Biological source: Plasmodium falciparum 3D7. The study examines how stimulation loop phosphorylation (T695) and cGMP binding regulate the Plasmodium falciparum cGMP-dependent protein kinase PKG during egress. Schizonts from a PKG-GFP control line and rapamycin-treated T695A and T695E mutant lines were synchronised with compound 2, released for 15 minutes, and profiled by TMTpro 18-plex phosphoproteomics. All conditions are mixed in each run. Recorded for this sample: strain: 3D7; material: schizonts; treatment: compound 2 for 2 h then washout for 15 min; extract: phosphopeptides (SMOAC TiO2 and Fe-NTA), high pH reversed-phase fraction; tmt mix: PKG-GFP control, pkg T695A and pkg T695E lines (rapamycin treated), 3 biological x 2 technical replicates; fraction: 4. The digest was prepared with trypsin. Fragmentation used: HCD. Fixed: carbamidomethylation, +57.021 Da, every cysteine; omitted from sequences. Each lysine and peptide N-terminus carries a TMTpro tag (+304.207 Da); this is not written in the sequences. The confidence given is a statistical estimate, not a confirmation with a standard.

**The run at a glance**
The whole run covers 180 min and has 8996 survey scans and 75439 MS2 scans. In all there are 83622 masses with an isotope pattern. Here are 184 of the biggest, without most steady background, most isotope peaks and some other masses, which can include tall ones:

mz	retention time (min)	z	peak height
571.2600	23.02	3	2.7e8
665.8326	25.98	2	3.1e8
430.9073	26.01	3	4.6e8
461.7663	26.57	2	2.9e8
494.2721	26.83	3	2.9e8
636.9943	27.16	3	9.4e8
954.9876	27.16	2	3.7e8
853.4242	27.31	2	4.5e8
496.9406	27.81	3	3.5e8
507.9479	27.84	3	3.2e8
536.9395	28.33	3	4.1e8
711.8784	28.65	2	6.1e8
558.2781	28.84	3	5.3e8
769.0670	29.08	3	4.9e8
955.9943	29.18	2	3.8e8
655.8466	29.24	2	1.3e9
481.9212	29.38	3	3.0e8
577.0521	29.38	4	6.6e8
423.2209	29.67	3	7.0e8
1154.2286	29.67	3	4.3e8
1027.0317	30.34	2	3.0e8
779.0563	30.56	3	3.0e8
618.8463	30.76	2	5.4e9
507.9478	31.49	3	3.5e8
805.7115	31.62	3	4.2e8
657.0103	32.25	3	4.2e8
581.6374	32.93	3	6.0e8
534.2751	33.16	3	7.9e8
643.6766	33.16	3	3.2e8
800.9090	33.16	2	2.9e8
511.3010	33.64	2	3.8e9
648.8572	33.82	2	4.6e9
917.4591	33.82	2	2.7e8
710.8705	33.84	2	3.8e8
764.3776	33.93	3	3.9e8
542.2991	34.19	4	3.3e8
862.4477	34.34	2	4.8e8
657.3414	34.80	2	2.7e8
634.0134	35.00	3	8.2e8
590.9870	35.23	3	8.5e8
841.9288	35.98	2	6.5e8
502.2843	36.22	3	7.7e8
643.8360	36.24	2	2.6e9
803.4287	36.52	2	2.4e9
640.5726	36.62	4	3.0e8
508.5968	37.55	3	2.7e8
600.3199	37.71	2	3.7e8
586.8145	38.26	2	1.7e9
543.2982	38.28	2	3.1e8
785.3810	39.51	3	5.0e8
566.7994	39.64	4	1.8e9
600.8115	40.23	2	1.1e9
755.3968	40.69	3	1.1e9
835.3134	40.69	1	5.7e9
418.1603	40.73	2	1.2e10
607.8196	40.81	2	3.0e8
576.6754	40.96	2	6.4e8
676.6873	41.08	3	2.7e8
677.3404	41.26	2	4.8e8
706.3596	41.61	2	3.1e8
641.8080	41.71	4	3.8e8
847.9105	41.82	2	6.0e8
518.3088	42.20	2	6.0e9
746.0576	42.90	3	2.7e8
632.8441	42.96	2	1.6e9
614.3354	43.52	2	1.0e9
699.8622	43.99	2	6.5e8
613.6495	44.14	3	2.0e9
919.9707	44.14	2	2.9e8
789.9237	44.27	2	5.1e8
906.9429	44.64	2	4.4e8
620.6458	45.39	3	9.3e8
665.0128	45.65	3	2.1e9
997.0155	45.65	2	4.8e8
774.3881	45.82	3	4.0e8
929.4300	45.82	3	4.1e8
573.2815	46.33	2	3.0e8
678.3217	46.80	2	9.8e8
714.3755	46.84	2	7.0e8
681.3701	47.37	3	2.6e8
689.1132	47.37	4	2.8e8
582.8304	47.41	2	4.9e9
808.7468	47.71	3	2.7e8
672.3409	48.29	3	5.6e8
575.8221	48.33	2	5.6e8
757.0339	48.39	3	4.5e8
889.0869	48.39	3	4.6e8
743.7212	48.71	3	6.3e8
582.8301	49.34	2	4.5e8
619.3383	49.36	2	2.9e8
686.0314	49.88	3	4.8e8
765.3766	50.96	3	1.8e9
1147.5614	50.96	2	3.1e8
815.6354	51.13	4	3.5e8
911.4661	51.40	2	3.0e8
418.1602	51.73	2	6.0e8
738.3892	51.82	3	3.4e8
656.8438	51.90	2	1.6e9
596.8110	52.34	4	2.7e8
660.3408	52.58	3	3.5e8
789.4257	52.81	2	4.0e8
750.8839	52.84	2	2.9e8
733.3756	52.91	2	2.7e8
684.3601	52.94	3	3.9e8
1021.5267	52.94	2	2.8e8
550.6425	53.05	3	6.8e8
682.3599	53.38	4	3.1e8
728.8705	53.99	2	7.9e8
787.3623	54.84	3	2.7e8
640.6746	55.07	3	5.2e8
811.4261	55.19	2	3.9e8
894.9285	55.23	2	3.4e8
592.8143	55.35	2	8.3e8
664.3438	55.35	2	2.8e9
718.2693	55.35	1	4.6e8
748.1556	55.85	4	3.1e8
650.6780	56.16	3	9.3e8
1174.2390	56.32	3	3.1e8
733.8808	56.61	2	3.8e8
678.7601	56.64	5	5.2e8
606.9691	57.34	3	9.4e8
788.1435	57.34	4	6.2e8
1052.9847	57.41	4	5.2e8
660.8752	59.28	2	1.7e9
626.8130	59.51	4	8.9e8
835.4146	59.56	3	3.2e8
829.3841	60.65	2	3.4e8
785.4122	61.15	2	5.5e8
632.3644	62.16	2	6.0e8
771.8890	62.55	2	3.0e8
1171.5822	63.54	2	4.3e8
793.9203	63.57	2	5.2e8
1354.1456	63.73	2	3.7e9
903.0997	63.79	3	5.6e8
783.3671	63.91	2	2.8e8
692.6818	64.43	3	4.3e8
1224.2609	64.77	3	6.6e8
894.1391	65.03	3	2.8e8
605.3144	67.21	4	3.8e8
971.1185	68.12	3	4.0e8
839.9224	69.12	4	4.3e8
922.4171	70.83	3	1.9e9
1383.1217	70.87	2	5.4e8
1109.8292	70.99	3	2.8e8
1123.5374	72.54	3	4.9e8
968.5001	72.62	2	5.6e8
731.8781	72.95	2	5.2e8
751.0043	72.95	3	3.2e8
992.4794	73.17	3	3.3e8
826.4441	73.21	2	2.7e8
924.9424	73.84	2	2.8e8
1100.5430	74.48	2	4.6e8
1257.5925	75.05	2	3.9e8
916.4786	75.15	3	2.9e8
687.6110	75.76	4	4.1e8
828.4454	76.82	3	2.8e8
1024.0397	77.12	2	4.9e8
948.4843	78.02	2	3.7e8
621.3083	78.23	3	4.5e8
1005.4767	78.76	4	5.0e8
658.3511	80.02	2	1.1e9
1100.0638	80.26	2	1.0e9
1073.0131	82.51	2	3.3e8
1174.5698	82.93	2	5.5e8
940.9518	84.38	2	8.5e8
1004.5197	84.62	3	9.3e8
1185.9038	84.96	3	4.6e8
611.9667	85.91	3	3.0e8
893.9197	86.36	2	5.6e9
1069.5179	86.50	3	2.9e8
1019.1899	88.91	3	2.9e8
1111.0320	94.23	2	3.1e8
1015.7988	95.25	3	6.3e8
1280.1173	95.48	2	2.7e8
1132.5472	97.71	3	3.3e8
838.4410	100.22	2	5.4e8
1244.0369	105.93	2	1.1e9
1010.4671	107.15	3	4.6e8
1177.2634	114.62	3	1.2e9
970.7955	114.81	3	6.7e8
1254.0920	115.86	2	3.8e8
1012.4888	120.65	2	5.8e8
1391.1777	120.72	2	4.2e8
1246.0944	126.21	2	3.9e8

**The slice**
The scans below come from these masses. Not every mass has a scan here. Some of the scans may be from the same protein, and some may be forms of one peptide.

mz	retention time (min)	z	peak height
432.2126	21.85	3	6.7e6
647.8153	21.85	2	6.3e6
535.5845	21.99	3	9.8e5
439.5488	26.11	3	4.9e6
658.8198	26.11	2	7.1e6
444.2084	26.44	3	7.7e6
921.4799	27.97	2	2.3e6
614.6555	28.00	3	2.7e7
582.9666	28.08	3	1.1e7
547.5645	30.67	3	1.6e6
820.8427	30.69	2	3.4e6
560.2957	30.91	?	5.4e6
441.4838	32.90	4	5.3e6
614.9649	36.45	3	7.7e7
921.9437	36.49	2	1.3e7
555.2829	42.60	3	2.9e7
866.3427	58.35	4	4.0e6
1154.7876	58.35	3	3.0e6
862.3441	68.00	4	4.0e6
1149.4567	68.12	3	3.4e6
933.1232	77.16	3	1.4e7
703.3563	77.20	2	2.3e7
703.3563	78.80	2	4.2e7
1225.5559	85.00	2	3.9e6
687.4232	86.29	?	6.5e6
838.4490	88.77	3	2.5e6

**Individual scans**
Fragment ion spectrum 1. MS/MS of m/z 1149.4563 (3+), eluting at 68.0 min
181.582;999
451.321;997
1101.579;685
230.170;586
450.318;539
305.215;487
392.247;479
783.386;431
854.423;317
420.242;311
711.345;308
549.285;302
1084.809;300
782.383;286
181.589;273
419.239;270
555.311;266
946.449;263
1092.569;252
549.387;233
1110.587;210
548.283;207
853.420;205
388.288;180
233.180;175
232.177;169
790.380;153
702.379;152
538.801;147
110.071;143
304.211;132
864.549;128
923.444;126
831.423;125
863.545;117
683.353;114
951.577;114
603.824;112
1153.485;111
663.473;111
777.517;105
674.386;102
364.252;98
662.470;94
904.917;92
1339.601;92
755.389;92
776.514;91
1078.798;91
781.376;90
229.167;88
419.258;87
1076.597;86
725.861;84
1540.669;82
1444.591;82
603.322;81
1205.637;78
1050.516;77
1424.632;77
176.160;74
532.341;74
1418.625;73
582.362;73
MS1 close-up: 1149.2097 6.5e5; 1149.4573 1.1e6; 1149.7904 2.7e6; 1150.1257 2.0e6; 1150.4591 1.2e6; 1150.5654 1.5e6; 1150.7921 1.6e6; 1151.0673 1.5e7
Potential peptides:
1. SYFEDS(ph)ES(ph)DDNDEEDEHRNSMK, highly likely, 90%
Fragment ions:
| m/z | ion |
|---|---|
| 451.321 | y1+ |
| 582.362 | y2+ |
| 1076.597 | y6+ |
| 538.801 | y6++ |
| 1205.637 | y7+ |
| 603.322 | y7++ |
| 392.247 | b1+ |
| 555.311 | b2+ |
| 702.379 | b3+ |
| 831.423 | b4+ |
| 946.449 | b5+ |
| 364.252 | a1+ |
| 674.386 | a3+ |
| 110.071 | imm H |
| 305.215 | cleaved tag |
| 603.824 | y7++ iso1 |

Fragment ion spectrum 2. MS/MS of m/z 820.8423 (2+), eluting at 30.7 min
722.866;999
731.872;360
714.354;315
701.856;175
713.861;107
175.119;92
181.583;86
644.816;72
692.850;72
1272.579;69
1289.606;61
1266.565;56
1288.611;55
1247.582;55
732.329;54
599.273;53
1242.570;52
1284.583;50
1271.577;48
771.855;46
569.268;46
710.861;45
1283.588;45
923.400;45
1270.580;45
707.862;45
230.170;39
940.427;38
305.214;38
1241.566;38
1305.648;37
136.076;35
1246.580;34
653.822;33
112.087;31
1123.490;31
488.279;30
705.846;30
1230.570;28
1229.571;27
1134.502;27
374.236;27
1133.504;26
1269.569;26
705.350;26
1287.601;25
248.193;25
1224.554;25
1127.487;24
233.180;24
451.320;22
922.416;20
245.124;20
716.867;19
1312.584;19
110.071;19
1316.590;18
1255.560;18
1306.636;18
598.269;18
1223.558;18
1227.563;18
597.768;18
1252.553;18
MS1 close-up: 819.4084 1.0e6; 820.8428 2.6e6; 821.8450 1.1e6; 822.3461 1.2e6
Potential peptides:
1. S(ph)NS(ph)RYGSYSR, highly likely, 90%
Fragment ions:
| m/z | ion |
|---|---|
| 175.119 | y1+ |
| 569.268 | y5+ |
| 732.329 | y6+ |
| 245.124 | y2-NH3+ |
| 488.279 | b2-H3PO4+ |
| 771.855 | p-H3PO4++ |
| 112.087 | imm R-NH3 |
| 136.076 | imm Y |
| 305.214 | cleaved tag |

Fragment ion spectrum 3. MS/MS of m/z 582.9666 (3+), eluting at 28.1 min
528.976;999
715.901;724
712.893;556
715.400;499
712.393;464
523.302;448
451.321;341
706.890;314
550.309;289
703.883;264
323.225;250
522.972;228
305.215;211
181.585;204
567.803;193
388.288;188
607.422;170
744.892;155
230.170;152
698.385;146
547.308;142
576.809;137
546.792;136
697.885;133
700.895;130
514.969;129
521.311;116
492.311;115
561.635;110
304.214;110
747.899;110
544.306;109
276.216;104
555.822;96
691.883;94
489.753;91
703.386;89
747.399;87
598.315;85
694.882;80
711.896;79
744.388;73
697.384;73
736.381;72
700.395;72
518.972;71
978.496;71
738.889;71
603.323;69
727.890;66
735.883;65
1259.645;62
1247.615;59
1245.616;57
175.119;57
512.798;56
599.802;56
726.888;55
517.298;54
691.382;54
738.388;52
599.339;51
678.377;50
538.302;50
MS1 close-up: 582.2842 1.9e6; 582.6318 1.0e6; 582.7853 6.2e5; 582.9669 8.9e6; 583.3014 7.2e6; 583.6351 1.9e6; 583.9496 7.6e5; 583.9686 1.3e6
Potential peptides:
1. M(ox)SS(ph)YRDRK, more likely than not, 80%
2. M(ox)S(ph)SYRDRK, less likely, 10%
Fragment ions (best match):
| m/z | ion |
|---|---|
| 451.321 | y1+ |
| 607.422 | y2+ |
| 304.214 | y2++ |
| 521.311 | y5++ |
| 512.798 | y5-NH3++ |
| 555.822 | y6-H3PO4++ |
| 599.339 | y7-H3PO4++ |
| 599.802 | b7-H3PO4++ |
| 550.309 | p-H3PO4+++ |
| 561.635 | p-CH4SO+++ |
| 305.215 | cleaved tag |

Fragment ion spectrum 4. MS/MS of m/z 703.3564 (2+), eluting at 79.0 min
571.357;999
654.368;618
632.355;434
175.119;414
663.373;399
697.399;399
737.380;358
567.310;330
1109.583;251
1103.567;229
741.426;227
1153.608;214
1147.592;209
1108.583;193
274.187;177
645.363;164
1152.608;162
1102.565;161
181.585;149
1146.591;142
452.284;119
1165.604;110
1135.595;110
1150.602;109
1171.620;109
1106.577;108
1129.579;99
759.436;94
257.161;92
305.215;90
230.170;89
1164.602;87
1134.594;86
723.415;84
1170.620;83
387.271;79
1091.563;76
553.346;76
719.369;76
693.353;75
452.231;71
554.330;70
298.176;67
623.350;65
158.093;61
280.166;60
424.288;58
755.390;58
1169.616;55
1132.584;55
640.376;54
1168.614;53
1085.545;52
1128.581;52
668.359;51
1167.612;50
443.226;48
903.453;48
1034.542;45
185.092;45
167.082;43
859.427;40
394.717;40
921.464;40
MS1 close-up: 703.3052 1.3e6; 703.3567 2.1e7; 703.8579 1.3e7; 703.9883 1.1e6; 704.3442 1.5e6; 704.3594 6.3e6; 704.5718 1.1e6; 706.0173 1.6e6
Potential peptides:
1. FDTS(ph)PSIVR, almost certain, 98%
Fragment ions:
| m/z | ion |
|---|---|
| 175.119 | y1+ |
| 274.187 | y2+ |
| 387.271 | y3+ |
| 571.357 | y5+ |
| 452.284 | b1+ |
| 567.310 | b2+ |
| 668.359 | b3+ |
| 158.093 | y1-NH3+ |
| 257.161 | y2-NH3+ |
| 553.346 | y5-H2O+ |
| 554.330 | y5-NH3+ |
| 640.376 | y6-H3PO4+ |
| 741.426 | y7-H3PO4+ |
| 737.380 | b4-H3PO4+ |
| 921.464 | b6-H3PO4+ |
| 1034.542 | b7-H3PO4+ |
| 424.288 | a1+ |
| 654.368 | p-H3PO4++ |
| 167.082 | int PS-H2O |
| 185.092 | int PS |
| 280.166 | int PSI-H2O |
| 298.176 | int PSI |
| 305.215 | cleaved tag |

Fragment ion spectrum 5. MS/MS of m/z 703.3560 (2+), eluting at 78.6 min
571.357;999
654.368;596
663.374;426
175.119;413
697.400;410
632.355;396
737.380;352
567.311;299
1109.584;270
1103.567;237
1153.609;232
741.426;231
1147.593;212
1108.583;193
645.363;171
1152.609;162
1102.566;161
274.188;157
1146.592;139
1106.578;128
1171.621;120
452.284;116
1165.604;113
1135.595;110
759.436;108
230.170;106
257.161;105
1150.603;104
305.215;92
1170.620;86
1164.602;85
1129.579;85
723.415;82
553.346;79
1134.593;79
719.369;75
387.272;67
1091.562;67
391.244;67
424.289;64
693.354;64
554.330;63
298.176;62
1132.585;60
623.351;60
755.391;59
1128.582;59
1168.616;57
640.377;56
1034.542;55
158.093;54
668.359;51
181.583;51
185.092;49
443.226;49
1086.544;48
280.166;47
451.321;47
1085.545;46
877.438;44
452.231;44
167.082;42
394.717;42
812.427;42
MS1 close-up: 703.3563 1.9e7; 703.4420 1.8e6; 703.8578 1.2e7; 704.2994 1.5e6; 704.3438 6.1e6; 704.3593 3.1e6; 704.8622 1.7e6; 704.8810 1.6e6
The same precursor as scan 4 and at about the same time. Shared peaks include that scan's b1+, b2+, b3+, y1+, y2+, y3+ and y5+.
Potential peptides:
1. FDTS(ph)PSIVR, almost certain, 98%
Fragment ions:
| m/z | ion |
|---|---|
| 175.119 | y1+ |
| 274.188 | y2+ |
| 387.272 | y3+ |
| 571.357 | y5+ |
| 452.284 | b1+ |
| 567.311 | b2+ |
| 668.359 | b3+ |
| 158.093 | y1-NH3+ |
| 257.161 | y2-NH3+ |
| 553.346 | y5-H2O+ |
| 554.330 | y5-NH3+ |
| 640.377 | y6-H3PO4+ |
| 741.426 | y7-H3PO4+ |
| 737.380 | b4-H3PO4+ |
| 1034.542 | b7-H3PO4+ |
| 424.289 | a1+ |
| 654.368 | p-H3PO4++ |
| 167.082 | int PS-H2O |
| 185.092 | int PS |
| 280.166 | int PSI-H2O |
| 298.176 | int PSI |
| 305.215 | cleaved tag |

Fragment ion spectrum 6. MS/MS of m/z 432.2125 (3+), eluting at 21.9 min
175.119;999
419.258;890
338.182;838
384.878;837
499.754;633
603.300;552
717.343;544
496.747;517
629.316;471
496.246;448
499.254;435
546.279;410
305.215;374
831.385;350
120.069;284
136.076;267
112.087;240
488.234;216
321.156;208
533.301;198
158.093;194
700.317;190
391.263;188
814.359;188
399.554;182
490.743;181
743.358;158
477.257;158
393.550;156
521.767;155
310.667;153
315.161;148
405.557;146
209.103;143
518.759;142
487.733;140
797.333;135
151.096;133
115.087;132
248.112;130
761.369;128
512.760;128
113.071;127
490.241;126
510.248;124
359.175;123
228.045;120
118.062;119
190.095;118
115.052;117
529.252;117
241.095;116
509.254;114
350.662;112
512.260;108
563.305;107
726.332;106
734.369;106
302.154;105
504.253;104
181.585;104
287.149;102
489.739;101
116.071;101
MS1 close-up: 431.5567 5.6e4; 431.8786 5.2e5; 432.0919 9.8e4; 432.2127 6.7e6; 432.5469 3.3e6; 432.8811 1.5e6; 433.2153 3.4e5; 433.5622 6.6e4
Potential peptides:
1. NNTS(ph)RYR, highly likely, 85%
2. NNT(ph)SRYR, less likely, 10%
Fragment ions (best match):
| m/z | ion |
|---|---|
| 175.119 | y1+ |
| 338.182 | y2+ |
| 419.258 | b1+ |
| 533.301 | b2+ |
| 158.093 | y1-NH3+ |
| 321.156 | y2-NH3+ |
| 477.257 | y3-NH3+ |
| 563.305 | y4-H3PO4+ |
| 391.263 | a1+ |
| 399.554 | p-H3PO4+++ |
| 112.087 | imm R-NH3 |
| 136.076 | imm Y |
| 305.215 | cleaved tag |

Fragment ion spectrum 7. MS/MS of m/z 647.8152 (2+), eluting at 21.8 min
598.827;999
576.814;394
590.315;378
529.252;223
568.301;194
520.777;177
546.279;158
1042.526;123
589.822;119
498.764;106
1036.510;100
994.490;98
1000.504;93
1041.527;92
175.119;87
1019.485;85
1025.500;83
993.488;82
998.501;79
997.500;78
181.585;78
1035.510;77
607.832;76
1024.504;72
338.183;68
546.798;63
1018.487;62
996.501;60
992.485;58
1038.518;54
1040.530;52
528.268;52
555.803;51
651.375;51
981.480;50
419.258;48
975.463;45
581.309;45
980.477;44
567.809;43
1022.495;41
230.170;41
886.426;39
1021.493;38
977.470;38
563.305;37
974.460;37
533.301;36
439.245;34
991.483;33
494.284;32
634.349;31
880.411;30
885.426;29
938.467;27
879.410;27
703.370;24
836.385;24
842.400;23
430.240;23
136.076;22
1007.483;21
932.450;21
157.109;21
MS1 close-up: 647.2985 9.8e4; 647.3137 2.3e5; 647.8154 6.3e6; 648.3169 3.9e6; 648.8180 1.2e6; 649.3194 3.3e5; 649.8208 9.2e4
Same neutral mass as scan 6, at another charge and at about the same time. Recurring here: scan 6's b1+, b2+, y1+ and y2+.
Potential peptides:
1. NNTS(ph)RYR, almost certain, 98%
Fragment ions:
| m/z | ion |
|---|---|
| 175.119 | y1+ |
| 338.183 | y2+ |
| 494.284 | y3+ |
| 419.258 | b1+ |
| 533.301 | b2+ |
| 634.349 | b3+ |
| 157.109 | y1-H2O+ |
| 563.305 | y4-H3PO4+ |
| 703.370 | b4-H3PO4+ |
| 430.240 | b5-H3PO4++ |
| 598.827 | p-H3PO4++ |
| 136.076 | imm Y |

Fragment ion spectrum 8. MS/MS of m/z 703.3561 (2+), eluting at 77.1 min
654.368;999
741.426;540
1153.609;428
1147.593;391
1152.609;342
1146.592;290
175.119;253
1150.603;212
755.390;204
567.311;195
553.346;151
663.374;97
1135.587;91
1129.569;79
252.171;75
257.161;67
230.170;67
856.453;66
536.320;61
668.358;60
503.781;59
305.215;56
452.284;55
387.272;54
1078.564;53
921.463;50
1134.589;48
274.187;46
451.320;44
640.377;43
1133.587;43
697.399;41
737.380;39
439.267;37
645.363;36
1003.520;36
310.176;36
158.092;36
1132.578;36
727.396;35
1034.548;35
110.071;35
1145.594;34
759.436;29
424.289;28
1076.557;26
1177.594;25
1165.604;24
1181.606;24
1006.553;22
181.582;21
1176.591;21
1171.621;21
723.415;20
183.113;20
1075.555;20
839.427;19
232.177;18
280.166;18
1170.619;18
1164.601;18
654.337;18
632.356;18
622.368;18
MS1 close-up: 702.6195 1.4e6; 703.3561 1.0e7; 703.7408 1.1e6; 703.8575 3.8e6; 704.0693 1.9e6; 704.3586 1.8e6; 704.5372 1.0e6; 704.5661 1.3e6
The same precursor as scan 5. A modification may sit on another residue here, which would move the fragments between the two sites. The peaks in common include scan 5's b1+, b2+, b3+, y1+, y2+ and y3+.
Potential peptides:
1. FDTSPS(ph)IVR, almost certain, 98%
Fragment ions:
| m/z | ion |
|---|---|
| 175.119 | y1+ |
| 274.187 | y2+ |
| 387.272 | y3+ |
| 452.284 | b1+ |
| 567.311 | b2+ |
| 668.358 | b3+ |
| 755.390 | b4+ |
| 158.092 | y1-NH3+ |
| 257.161 | y2-NH3+ |
| 553.346 | y5-H3PO4+ |
| 640.377 | y6-H3PO4+ |
| 741.426 | y7-H3PO4+ |
| 856.453 | y8-H3PO4+ |
| 737.380 | b4-H2O+ |
| 921.463 | b6-H3PO4+ |
| 1034.548 | b7-H3PO4+ |
| 424.289 | a1+ |
| 727.396 | a4+ |
| 654.368 | p-H3PO4++ |
| 305.215 | cleaved tag |

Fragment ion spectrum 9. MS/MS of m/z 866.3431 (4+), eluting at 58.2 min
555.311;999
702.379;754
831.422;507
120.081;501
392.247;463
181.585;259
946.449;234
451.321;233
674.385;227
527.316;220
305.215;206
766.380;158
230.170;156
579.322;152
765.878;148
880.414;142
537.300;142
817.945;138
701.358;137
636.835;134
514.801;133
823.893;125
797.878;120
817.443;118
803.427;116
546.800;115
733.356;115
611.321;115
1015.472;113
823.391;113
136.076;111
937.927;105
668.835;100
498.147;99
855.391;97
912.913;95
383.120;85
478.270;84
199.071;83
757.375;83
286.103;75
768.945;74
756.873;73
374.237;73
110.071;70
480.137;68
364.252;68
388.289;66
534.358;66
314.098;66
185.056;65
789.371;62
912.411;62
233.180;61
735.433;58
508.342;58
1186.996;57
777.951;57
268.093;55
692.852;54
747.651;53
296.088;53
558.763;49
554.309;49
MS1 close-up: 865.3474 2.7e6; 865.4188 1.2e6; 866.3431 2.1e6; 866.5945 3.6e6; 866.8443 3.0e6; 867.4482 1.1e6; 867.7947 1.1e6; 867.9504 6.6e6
Relative to scan 1, this peptide measures about 16.00 Da heavier. Shared peaks include that scan's b1+, b2+, b3+, b4+, b5+ and y1+. Moved by the same mass, divided by the ion's charge: that scan's y6++ to 546.800, y7++ to 611.321.
Potential peptides:
1. SYFEDS(ph)ES(ph)DDNDEEDEHRNSM(ox)K, almost certain, 99%
Fragment ions:
| m/z | ion |
|---|---|
| 451.321 | y1+ |
| 478.270 | y5++ |
| 546.800 | y6++ |
| 611.321 | y7++ |
| 668.835 | y8++ |
| 733.356 | y9++ |
| 797.878 | y10++ |
| 855.391 | y11++ |
| 912.411 | y12++ |
| 392.247 | b1+ |
| 555.311 | b2+ |
| 702.379 | b3+ |
| 831.422 | b4+ |
| 946.449 | b5+ |
| 534.358 | y2-CH4SO+ |
| 735.433 | y4-CH4SO+ |
| 514.801 | y6-CH4SO++ |
| 579.322 | y7-CH4SO++ |
| 636.835 | y8-CH4SO++ |
| 701.358 | y9-CH4SO++ |
| 765.878 | y10-CH4SO++ |
| 789.371 | y10-NH3++ |
| 823.391 | y11-CH4SO++ |
| 880.414 | y12-CH4SO++ |
| 537.300 | b2-H2O+ |
| 1015.472 | b6-H3PO4+ |
| 364.252 | a1+ |
| 527.316 | a2+ |
| 674.385 | a3+ |
| 803.427 | a4+ |
| 110.071 | imm H |
| 120.081 | imm F |
| 136.076 | imm Y |
| 305.215 | cleaved tag |
| 766.380 | y10-CH4SO++ iso1 |
| 823.893 | y11-CH4SO++ iso1 |
| 912.913 | y12++ iso1 |

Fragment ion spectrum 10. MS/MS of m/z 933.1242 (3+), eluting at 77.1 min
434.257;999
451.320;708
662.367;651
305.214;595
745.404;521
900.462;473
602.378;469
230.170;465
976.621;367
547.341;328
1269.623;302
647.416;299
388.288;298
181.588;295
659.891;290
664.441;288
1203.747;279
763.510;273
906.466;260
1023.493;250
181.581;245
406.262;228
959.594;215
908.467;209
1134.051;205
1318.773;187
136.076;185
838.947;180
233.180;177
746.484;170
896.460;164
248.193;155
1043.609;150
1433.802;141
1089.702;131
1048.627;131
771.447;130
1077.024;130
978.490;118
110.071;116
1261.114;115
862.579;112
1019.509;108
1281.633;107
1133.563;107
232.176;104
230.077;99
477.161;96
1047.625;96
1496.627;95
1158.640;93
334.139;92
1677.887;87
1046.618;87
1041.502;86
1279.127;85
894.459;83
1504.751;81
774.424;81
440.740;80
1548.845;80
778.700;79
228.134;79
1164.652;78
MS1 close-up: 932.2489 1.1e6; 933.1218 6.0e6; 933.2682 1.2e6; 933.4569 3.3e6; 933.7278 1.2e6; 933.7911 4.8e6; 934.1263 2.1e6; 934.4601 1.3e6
Potential peptides:
1. EIDT(ph)YDENDDNINVVGRK, almost certain, 99%
Fragment ions:
| m/z | ion |
|---|---|
| 451.320 | y1+ |
| 664.441 | y3+ |
| 763.510 | y4+ |
| 862.579 | y5+ |
| 976.621 | y6+ |
| 1089.702 | y7+ |
| 1203.747 | y8+ |
| 602.378 | y8++ |
| 1318.773 | y9+ |
| 659.891 | y9++ |
| 1433.802 | y10+ |
| 774.424 | y11++ |
| 838.947 | y12++ |
| 896.460 | y13++ |
| 434.257 | b1+ |
| 547.341 | b2+ |
| 662.367 | b3+ |
| 647.416 | y3-NH3+ |
| 746.484 | y4-NH3+ |
| 959.594 | y6-NH3+ |
| 1019.509 | y15-H3PO4++ |
| 1077.024 | y16-H3PO4++ |
| 1133.563 | y17-H3PO4++ |
| 745.404 | b4-H3PO4+ |
| 908.467 | b5-H3PO4+ |
| 1023.493 | b6-H3PO4+ |
| 1496.627 | b10-H3PO4+ |
| 406.262 | a1+ |
| 900.462 | p-H3PO4+++ |
| 228.134 | int NI |
| 230.077 | int ND |
| 136.076 | imm Y |
| 305.214 | cleaved tag |

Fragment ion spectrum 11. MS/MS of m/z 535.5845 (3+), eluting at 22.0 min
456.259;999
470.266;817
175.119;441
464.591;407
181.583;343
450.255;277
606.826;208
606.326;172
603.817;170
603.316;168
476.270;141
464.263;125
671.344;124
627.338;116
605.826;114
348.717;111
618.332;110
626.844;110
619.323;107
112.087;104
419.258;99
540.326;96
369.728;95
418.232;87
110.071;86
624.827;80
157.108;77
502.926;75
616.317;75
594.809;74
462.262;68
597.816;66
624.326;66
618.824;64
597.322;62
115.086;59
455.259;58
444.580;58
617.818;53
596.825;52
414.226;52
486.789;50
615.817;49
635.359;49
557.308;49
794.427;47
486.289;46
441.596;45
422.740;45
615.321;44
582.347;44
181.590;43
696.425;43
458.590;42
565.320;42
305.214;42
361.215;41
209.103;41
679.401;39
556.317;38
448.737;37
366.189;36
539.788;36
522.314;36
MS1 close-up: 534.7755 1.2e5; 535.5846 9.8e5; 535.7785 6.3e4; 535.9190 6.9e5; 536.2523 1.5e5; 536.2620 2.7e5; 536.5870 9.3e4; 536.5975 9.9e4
Potential peptides:
1. NHDRS(ph)LS(ph)RR, highly likely, 90%
Fragment ions:
| m/z | ion |
|---|---|
| 175.119 | y1+ |
| 419.258 | b1+ |
| 556.317 | b2+ |
| 671.344 | b3+ |
| 414.226 | b4++ |
| 157.108 | y1-H2O+ |
| 448.737 | b5-H3PO4++ |
| 502.926 | p-H3PO4+++ |
| 110.071 | imm H |
| 112.087 | imm R-NH3 |
| 305.214 | cleaved tag |

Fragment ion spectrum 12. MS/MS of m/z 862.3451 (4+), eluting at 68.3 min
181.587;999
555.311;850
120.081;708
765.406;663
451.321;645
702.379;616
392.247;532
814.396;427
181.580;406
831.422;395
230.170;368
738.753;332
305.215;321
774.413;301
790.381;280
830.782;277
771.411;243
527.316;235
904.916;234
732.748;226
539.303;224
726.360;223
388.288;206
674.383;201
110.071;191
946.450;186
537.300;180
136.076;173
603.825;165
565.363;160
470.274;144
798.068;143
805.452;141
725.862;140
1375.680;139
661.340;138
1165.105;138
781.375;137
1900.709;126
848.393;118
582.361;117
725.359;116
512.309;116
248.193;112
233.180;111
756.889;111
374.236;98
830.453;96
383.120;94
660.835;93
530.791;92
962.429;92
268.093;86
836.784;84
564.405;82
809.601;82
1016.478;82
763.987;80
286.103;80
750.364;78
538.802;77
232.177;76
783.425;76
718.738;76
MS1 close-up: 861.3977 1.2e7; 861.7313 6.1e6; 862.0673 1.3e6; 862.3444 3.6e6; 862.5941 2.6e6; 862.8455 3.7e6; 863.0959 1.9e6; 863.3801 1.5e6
Same neutral mass as scan 1, at another charge and at about the same time. Recurring here: scan 1's b1+, b2+, b3+, b4+, b5+, y1+, y2+ and y6++.
Potential peptides:
1. SYFEDS(ph)ES(ph)DDNDEEDEHRNSMK, almost certain, 99%
Fragment ions:
| m/z | ion |
|---|---|
| 451.321 | y1+ |
| 582.361 | y2+ |
| 470.274 | y5++ |
| 538.802 | y6++ |
| 660.835 | y8++ |
| 725.359 | y9++ |
| 392.247 | b1+ |
| 555.311 | b2+ |
| 702.379 | b3+ |
| 831.422 | b4+ |
| 946.450 | b5+ |
| 537.300 | b2-H2O+ |
| 527.316 | a2+ |
| 674.383 | a3+ |
| 110.071 | imm H |
| 120.081 | imm F |
| 136.076 | imm Y |
| 305.215 | cleaved tag |
| 661.340 | y8++ iso1 |
| 725.862 | y9++ iso1 |
| 726.360 | y9++ iso2 |

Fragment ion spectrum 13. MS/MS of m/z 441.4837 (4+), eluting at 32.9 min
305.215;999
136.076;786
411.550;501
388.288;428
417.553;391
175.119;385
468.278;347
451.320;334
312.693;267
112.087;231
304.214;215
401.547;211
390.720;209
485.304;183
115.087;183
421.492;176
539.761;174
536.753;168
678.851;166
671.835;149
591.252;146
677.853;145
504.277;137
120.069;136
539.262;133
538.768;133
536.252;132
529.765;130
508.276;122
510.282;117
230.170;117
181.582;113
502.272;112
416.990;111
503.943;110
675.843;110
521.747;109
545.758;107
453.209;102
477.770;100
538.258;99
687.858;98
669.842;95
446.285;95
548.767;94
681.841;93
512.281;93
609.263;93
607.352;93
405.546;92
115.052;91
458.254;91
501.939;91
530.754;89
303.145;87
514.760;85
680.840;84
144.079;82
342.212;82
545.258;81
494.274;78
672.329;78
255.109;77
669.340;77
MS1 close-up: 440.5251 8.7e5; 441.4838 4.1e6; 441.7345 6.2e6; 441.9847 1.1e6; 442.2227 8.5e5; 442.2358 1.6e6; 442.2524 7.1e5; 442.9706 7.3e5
Potential peptides:
1. YRSS(ph)YDRK, more likely than not, 80%
2. YRS(ph)SYDRK, less likely, 15%
Fragment ions (best match):
| m/z | ion |
|---|---|
| 451.320 | y1+ |
| 304.214 | y2++ |
| 468.278 | b1+ |
| 312.693 | b2++ |
| 477.770 | y5-H3PO4++ |
| 607.352 | b2-NH3+ |
| 390.720 | b4-H3PO4++ |
| 529.765 | b6-H3PO4++ |
| 416.990 | p-H3PO4++++ |
| 112.087 | imm R-NH3 |
| 136.076 | imm Y |
| 305.215 | cleaved tag |

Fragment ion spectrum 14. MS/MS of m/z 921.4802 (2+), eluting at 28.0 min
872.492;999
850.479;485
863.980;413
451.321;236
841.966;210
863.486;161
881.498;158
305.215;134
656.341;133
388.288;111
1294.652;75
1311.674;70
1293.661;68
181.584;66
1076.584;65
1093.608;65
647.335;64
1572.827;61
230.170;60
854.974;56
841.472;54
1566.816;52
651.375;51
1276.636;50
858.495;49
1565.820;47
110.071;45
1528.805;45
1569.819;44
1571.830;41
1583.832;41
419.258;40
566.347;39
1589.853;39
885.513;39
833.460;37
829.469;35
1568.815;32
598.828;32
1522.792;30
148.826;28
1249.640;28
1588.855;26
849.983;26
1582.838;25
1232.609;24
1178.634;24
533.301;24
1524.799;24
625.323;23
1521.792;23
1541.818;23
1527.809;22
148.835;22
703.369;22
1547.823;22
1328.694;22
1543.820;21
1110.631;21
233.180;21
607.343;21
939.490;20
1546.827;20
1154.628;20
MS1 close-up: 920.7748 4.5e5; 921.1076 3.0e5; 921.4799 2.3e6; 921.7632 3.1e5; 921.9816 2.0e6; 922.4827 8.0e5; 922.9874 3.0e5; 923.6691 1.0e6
Compared with scan 7, the neutral mass is about 547.33 Da heavier. The peaks in common include scan 7's b1+ and b2+. Moved by the same mass: that scan's y2+ to 885.513 (y4+ here).
Potential peptides:
1. NNTS(ph)RYRDK, more likely than not, 80%
2. NNT(ph)SRYRDK, less likely, 15%
Fragment ions (best match):
| m/z | ion |
|---|---|
| 451.321 | y1+ |
| 566.347 | y2+ |
| 885.513 | y4+ |
| 419.258 | b1+ |
| 533.301 | b2+ |
| 1110.631 | y6-H3PO4+ |
| 703.369 | b4-H3PO4+ |
| 1178.634 | b7-H3PO4+ |
| 1293.661 | b8-H3PO4+ |
| 647.335 | b8-H3PO4++ |
| 872.492 | p-H3PO4++ |
| 305.215 | cleaved tag |

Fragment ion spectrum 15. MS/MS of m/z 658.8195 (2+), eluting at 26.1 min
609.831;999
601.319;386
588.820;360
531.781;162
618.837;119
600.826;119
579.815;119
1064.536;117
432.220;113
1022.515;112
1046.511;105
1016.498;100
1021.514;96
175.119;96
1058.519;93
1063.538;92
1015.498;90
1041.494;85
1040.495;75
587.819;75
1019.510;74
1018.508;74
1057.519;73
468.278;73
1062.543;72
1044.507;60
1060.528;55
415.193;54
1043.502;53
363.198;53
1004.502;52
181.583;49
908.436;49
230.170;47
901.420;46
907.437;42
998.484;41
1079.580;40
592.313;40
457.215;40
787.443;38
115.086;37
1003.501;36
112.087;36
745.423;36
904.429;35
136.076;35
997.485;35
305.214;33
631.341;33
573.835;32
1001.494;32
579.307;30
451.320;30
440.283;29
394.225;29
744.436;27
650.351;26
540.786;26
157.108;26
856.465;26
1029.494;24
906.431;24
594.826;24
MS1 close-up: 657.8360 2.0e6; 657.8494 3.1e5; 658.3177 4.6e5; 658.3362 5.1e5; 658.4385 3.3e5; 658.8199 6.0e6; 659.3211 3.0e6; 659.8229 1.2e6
Potential peptides:
1. YYRS(ph)TSR, highly likely, 90%
Fragment ions:
| m/z | ion |
|---|---|
| 175.119 | y1+ |
| 363.198 | y3+ |
| 468.278 | b1+ |
| 631.341 | b2+ |
| 787.443 | b3+ |
| 157.108 | y1-H2O+ |
| 432.220 | y4-H3PO4+ |
| 856.465 | b4-H3PO4+ |
| 440.283 | a1+ |
| 609.831 | p-H3PO4++ |
| 112.087 | imm R-NH3 |
| 136.076 | imm Y |
| 305.214 | cleaved tag |

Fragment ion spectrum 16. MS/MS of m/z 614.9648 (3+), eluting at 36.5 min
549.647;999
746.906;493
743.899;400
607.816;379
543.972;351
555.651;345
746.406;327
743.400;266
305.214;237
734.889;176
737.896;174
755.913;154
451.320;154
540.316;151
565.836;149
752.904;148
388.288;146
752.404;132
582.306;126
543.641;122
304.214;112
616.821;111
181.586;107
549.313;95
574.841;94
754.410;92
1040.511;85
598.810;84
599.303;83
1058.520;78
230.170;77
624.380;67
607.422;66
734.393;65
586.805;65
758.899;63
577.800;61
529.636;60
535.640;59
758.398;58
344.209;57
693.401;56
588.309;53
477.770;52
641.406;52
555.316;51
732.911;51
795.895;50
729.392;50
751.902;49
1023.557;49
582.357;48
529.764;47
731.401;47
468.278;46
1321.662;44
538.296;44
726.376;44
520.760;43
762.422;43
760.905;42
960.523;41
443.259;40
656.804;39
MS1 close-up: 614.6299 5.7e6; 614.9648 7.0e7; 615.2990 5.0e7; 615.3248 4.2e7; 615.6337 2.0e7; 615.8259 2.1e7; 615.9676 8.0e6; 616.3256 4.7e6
Potential peptides:
1. YRS(ph)S(ph)YDRK, more likely than not, 75%
2. YRS(ph)SY(ph)DRK, less likely, 10%
3. YRSS(ph)Y(ph)DRK, less likely, 5%
Fragment ions (best match):
| m/z | ion |
|---|---|
| 451.320 | y1+ |
| 607.422 | y2+ |
| 304.214 | y2++ |
| 443.259 | y4++ |
| 468.278 | b1+ |
| 624.380 | b2+ |
| 477.770 | y5-H3PO4++ |
| 693.401 | b3-H3PO4+ |
| 582.306 | p-H3PO4+++ |
| 305.214 | cleaved tag |

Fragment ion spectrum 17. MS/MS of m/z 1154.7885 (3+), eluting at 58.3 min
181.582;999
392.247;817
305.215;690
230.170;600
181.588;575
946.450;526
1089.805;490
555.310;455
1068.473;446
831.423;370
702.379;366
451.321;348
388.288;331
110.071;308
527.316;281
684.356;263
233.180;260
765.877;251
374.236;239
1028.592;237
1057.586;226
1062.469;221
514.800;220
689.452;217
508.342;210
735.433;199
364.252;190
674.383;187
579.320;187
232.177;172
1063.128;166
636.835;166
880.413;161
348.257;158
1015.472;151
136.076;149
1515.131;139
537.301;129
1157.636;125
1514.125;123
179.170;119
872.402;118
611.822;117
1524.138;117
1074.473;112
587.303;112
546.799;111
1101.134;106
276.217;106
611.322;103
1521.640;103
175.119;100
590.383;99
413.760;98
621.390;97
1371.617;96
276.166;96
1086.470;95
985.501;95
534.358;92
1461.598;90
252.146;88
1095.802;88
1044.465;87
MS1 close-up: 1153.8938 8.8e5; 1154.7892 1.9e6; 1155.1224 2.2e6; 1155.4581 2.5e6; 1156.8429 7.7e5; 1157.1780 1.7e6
Same neutral mass as scan 9, in a different charge state and at about the same time. Recurring here: that scan's b1+, b2+, b3+, b4+, b5+, y1+, y6++ and y7++.
Potential peptides:
1. SYFEDS(ph)ES(ph)DDNDEEDEHRNSM(ox)K, highly likely, 90%
Fragment ions:
| m/z | ion |
|---|---|
| 451.321 | y1+ |
| 546.799 | y6++ |
| 611.322 | y7++ |
| 392.247 | b1+ |
| 555.310 | b2+ |
| 702.379 | b3+ |
| 831.423 | b4+ |
| 946.450 | b5+ |
| 534.358 | y2-CH4SO+ |
| 621.390 | y3-CH4SO+ |
| 735.433 | y4-CH4SO+ |
| 1028.592 | y6-CH4SO+ |
| 514.800 | y6-CH4SO++ |
| 1157.636 | y7-CH4SO+ |
| 579.320 | y7-CH4SO++ |
| 537.301 | b2-H2O+ |
| 1015.472 | b6-H3PO4+ |
| 364.252 | a1+ |
| 527.316 | a2+ |
| 674.383 | a3+ |
| 110.071 | imm H |
| 136.076 | imm Y |
| 305.215 | cleaved tag |
| 611.822 | y7++ iso1 |

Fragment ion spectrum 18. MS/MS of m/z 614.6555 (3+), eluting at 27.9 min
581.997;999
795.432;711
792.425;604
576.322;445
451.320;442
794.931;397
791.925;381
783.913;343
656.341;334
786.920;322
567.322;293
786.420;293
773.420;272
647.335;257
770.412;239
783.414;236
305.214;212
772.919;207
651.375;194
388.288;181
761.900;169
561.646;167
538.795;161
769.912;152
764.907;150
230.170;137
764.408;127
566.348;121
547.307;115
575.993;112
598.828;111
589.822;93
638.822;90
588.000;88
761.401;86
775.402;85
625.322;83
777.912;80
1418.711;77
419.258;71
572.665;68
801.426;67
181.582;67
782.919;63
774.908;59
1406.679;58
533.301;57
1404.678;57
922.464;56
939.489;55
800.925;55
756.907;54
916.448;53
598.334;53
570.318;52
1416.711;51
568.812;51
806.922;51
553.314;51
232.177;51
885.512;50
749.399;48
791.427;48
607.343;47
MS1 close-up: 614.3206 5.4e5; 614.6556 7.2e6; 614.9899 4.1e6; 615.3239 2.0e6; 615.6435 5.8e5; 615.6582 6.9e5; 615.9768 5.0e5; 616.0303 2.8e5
Compared with scan 7, the neutral mass is about 547.33 Da heavier. Shared peaks include that scan's b1+ and b2+. Shifted by that mass: that scan's y2+ to 885.512 (y4+ here).
Potential peptides:
1. NNTS(ph)RYRDK, about even, 55%
2. NNT(ph)SRYRDK, about even, 45%
Fragment ions (best match):
| m/z | ion |
|---|---|
| 451.320 | y1+ |
| 566.348 | y2+ |
| 885.512 | y4+ |
| 419.258 | b1+ |
| 533.301 | b2+ |
| 1406.679 | y8-NH3+ |
| 589.822 | b7-H3PO4++ |
| 647.335 | b8-H3PO4++ |
| 581.997 | p-H3PO4+++ |
| 305.214 | cleaved tag |

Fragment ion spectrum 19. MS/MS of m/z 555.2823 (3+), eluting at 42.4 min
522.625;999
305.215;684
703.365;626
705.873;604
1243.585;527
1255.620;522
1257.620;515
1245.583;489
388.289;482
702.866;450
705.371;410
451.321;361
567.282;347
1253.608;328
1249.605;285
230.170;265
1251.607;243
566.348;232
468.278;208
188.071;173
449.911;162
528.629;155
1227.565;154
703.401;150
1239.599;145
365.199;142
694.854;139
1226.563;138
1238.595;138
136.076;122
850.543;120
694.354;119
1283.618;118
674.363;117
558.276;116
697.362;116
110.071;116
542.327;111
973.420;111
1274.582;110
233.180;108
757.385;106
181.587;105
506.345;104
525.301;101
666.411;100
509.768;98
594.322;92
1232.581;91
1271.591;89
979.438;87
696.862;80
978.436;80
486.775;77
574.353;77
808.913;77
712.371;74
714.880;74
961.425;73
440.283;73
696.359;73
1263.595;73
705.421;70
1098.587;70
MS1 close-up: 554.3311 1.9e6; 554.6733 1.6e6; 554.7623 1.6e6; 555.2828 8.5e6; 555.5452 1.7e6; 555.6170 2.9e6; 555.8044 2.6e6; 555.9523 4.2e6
Potential peptides:
1. YGS(ph)YSRDK, almost certain, 98%
Fragment ions:
| m/z | ion |
|---|---|
| 451.321 | y1+ |
| 566.348 | y2+ |
| 486.775 | y5++ |
| 468.278 | b1+ |
| 525.301 | b2+ |
| 705.421 | y3-NH3+ |
| 1098.587 | y7-H3PO4+ |
| 594.322 | b3-H3PO4+ |
| 757.385 | b4-H3PO4+ |
| 558.276 | b7-H3PO4++ |
| 440.283 | a1+ |
| 522.625 | p-H3PO4+++ |
| 136.076 | imm Y |
| 305.215 | cleaved tag |

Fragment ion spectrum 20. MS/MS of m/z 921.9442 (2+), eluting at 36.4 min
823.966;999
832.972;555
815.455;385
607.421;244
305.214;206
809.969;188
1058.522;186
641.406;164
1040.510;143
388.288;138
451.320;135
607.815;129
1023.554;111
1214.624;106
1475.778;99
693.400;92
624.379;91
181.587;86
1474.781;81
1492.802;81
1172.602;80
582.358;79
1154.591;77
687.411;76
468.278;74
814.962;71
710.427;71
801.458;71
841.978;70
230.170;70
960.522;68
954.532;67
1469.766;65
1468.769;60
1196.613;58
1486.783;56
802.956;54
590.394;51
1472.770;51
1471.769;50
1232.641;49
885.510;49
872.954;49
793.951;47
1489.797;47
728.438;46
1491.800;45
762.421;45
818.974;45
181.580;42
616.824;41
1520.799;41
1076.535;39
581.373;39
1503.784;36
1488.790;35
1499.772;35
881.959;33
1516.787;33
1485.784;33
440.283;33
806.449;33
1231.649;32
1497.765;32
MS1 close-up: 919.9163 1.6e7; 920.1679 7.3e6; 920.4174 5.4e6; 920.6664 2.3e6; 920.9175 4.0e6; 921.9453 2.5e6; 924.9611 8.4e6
Potential peptides:
1. YRS(ph)S(ph)YDRK, highly likely, 90%
Fragment ions:
| m/z | ion |
|---|---|
| 451.320 | y1+ |
| 607.421 | y2+ |
| 885.510 | y4+ |
| 468.278 | b1+ |
| 624.379 | b2+ |
| 590.394 | y2-NH3+ |
| 954.532 | y5-H3PO4+ |
| 693.400 | b3-H3PO4+ |
| 440.283 | a1+ |
| 872.954 | p-H3PO4++ |
| 305.214 | cleaved tag |

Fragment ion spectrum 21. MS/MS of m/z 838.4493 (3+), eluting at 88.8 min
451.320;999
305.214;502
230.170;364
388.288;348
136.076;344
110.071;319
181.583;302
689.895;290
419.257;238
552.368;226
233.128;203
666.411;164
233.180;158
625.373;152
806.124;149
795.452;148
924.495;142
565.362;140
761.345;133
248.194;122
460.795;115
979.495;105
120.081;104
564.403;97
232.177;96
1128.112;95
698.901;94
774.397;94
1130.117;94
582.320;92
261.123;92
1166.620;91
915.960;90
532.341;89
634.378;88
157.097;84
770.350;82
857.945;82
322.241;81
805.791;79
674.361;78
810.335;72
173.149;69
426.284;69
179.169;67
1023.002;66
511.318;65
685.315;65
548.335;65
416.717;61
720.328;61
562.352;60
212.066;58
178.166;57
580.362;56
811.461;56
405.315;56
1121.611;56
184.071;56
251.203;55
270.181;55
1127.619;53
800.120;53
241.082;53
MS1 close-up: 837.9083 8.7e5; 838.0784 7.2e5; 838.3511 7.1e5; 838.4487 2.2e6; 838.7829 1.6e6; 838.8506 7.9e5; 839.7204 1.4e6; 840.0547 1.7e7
Potential peptides:
1. KNS(ph)TLDEIEENTK, highly likely, 90%
2. KNST(ph)LDEIEENTK, less likely, 5%
Fragment ions (best match):
| m/z | ion |
|---|---|
| 451.320 | y1+ |
| 552.368 | y2+ |
| 666.411 | y3+ |
| 795.452 | y4+ |
| 924.495 | y5+ |
| 1166.620 | y7+ |
| 426.284 | b2++ |
| 674.361 | b6++ |
| 460.795 | b3-H3PO4++ |
| 511.318 | b4-H3PO4++ |
| 625.373 | b6-H3PO4++ |
| 689.895 | b7-H3PO4++ |
| 915.960 | b10-NH3++ |
| 1023.002 | b12-H2O++ |
| 805.791 | p-H3PO4+++ |
| 305.214 | cleaved tag |
| 806.124 | p-H3PO4+++ iso1 |

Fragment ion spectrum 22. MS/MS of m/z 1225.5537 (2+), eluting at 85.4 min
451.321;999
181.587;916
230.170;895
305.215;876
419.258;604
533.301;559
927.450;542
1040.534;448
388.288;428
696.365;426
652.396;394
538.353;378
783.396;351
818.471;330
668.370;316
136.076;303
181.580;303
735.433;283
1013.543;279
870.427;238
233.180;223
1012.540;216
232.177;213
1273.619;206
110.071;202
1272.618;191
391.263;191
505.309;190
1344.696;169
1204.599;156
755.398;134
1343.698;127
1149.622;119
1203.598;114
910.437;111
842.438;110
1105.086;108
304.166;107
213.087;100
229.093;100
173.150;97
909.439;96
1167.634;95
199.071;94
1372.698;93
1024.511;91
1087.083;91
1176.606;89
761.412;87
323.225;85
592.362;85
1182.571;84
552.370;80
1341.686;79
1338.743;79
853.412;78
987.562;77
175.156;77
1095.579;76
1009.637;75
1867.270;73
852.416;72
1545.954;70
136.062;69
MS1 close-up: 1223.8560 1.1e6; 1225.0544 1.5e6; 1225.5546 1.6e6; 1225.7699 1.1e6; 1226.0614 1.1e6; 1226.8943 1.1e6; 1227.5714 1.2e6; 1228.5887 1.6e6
Potential peptides:
1. NNYSSGIYS(ph)VM(ox)T(ph)NSK picked at isotope +1, almost certain, 99%
Fragment ions:
| m/z | ion |
|---|---|
| 451.321 | y1+ |
| 538.353 | y2+ |
| 652.396 | y3+ |
| 419.258 | b1+ |
| 533.301 | b2+ |
| 696.365 | b3+ |
| 783.396 | b4+ |
| 870.427 | b5+ |
| 927.450 | b6+ |
| 1040.534 | b7+ |
| 1203.598 | b8+ |
| 735.433 | y4-H3PO4+ |
| 852.416 | b5-H2O+ |
| 909.439 | b6-H2O+ |
| 1272.618 | b9-H3PO4+ |
| 391.263 | a1+ |
| 505.309 | a2+ |
| 668.370 | a3+ |
| 755.398 | a4+ |
| 842.438 | a5+ |
| 1012.540 | a7+ |
| 136.076 | imm Y |
| 305.215 | cleaved tag |
| 853.412 | b5-H2O+ iso1 |
| 910.437 | b6-H2O+ iso1 |
| 1013.543 | a7+ iso1 |
| 1204.599 | b8+ iso1 |
| 1273.619 | b9-H3PO4+ iso1 |

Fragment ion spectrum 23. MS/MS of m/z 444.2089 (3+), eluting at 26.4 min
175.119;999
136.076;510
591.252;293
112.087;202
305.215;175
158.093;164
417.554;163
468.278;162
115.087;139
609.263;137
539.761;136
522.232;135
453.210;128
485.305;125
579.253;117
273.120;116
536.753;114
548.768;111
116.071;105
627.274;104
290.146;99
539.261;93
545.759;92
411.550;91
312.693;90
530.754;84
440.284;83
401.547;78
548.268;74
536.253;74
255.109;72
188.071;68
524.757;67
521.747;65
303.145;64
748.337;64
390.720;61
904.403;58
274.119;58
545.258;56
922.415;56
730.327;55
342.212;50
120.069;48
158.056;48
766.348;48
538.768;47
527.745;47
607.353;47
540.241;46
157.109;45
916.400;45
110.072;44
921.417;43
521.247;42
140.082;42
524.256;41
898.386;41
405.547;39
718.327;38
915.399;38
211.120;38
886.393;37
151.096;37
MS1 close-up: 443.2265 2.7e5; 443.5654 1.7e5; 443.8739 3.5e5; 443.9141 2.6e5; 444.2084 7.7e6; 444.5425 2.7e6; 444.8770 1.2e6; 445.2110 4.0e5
Potential peptides:
1. YRS(ph)SYDR, about even, 60%
2. YRSS(ph)YDR, about even, 40%
Fragment ions (best match):
| m/z | ion |
|---|---|
| 175.119 | y1+ |
| 290.146 | y2+ |
| 453.210 | y3+ |
| 540.241 | y4+ |
| 468.278 | b1+ |
| 312.693 | b2++ |
| 157.109 | y1-H2O+ |
| 158.093 | y1-NH3+ |
| 273.120 | y2-NH3+ |
| 522.232 | y4-H2O+ |
| 609.263 | y5-H3PO4+ |
| 607.353 | b2-NH3+ |
| 390.720 | b4-H3PO4++ |
| 440.284 | a1+ |
| 411.550 | p-H3PO4+++ |
| 112.087 | imm R-NH3 |
| 136.076 | imm Y |
| 305.215 | cleaved tag |

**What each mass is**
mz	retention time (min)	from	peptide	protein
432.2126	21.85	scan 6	NNTS(ph)RYR (site uncertain)	Serine/arginine-rich splicing factor 12 (Q8I468)
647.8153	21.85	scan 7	NNTS(ph)RYR	Serine/arginine-rich splicing factor 12 (Q8I468)
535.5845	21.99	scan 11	NHDRS(ph)LS(ph)RR	Serine/arginine-rich splicing factor 12 (Q8I468)
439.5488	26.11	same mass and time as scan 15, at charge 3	YYRS(ph)TSR	Serine/arginine-rich splicing factor 12 (Q8I468)
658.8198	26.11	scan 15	YYRS(ph)TSR	Serine/arginine-rich splicing factor 12 (Q8I468)
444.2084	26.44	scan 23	YRS(ph)SYDR (site uncertain)	Serine/arginine-rich splicing factor 12 (Q8I468)
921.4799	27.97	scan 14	NNTS(ph)RYRDK (site uncertain)	Serine/arginine-rich splicing factor 12 (Q8I468)
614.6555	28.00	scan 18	NNTS(ph)RYRDK (site uncertain)	Serine/arginine-rich splicing factor 12 (Q8I468)
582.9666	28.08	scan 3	M(ox)SS(ph)YRDRK (site uncertain)	Serine/arginine-rich splicing factor 12 (Q8I468)
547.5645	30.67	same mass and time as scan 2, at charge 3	S(ph)NS(ph)RYGSYSR	Serine/arginine-rich splicing factor 12 (Q8I468)
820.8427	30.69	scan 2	S(ph)NS(ph)RYGSYSR	Serine/arginine-rich splicing factor 12 (Q8I468)
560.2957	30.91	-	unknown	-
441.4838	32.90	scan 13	YRSS(ph)YDRK (site uncertain)	Serine/arginine-rich splicing factor 12 (Q8I468)
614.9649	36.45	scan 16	YRS(ph)S(ph)YDRK (site uncertain)	Serine/arginine-rich splicing factor 12 (Q8I468)
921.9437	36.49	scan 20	YRS(ph)S(ph)YDRK	Serine/arginine-rich splicing factor 12 (Q8I468)
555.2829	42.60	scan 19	YGS(ph)YSRDK	Serine/arginine-rich splicing factor 12 (Q8I468)
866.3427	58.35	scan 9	SYFEDS(ph)ES(ph)DDNDEEDEHRNSM(ox)K	Splicing factor 3B subunit 2, putative (Q8IKL7)
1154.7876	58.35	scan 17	SYFEDS(ph)ES(ph)DDNDEEDEHRNSM(ox)K	Splicing factor 3B subunit 2, putative (Q8IKL7)
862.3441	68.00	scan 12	SYFEDS(ph)ES(ph)DDNDEEDEHRNSMK	Splicing factor 3B subunit 2, putative (Q8IKL7)
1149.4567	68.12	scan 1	SYFEDS(ph)ES(ph)DDNDEEDEHRNSMK	Splicing factor 3B subunit 2, putative (Q8IKL7)
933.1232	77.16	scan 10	EIDT(ph)YDENDDNINVVGRK	Splicing factor 3B subunit 2, putative (Q8IKL7)
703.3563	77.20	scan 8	FDTSPS(ph)IVR	Serine/arginine-rich splicing factor 12 (Q8I468)
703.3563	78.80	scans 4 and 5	FDTS(ph)PSIVR	Serine/arginine-rich splicing factor 12 (Q8I468)
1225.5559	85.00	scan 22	NNYSSGIYS(ph)VM(ox)T(ph)NSK picked at isotope +1	Splicing factor 3B subunit 2, putative (Q8IKL7)
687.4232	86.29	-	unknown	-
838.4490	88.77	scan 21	KNS(ph)TLDEIEENTK (site uncertain)	Splicing factor 3B subunit 2, putative (Q8IKL7)

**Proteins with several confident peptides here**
- Scans 1, 9, 10, 12, 17, 21 and 22: 4 peptides of Splicing factor 3B subunit 2, putative (PF3D7_1461600, Q8IKL7). These scans cover residues 43-55, 109-130, 438-455 and 498-512 of its 677 residues.
- Scans 2, 3, 4, 5, 6, 7, 8, 11, 13, 14, 15, 16, 18, 19, 20 and 23: 10 peptides of Serine/arginine-rich splicing factor 12 (PF3D7_0503300, Q8I468). These scans cover residues 21-29, 124-135, 148-163, 177-185, 191-199 and 205-211 of its 308 residues.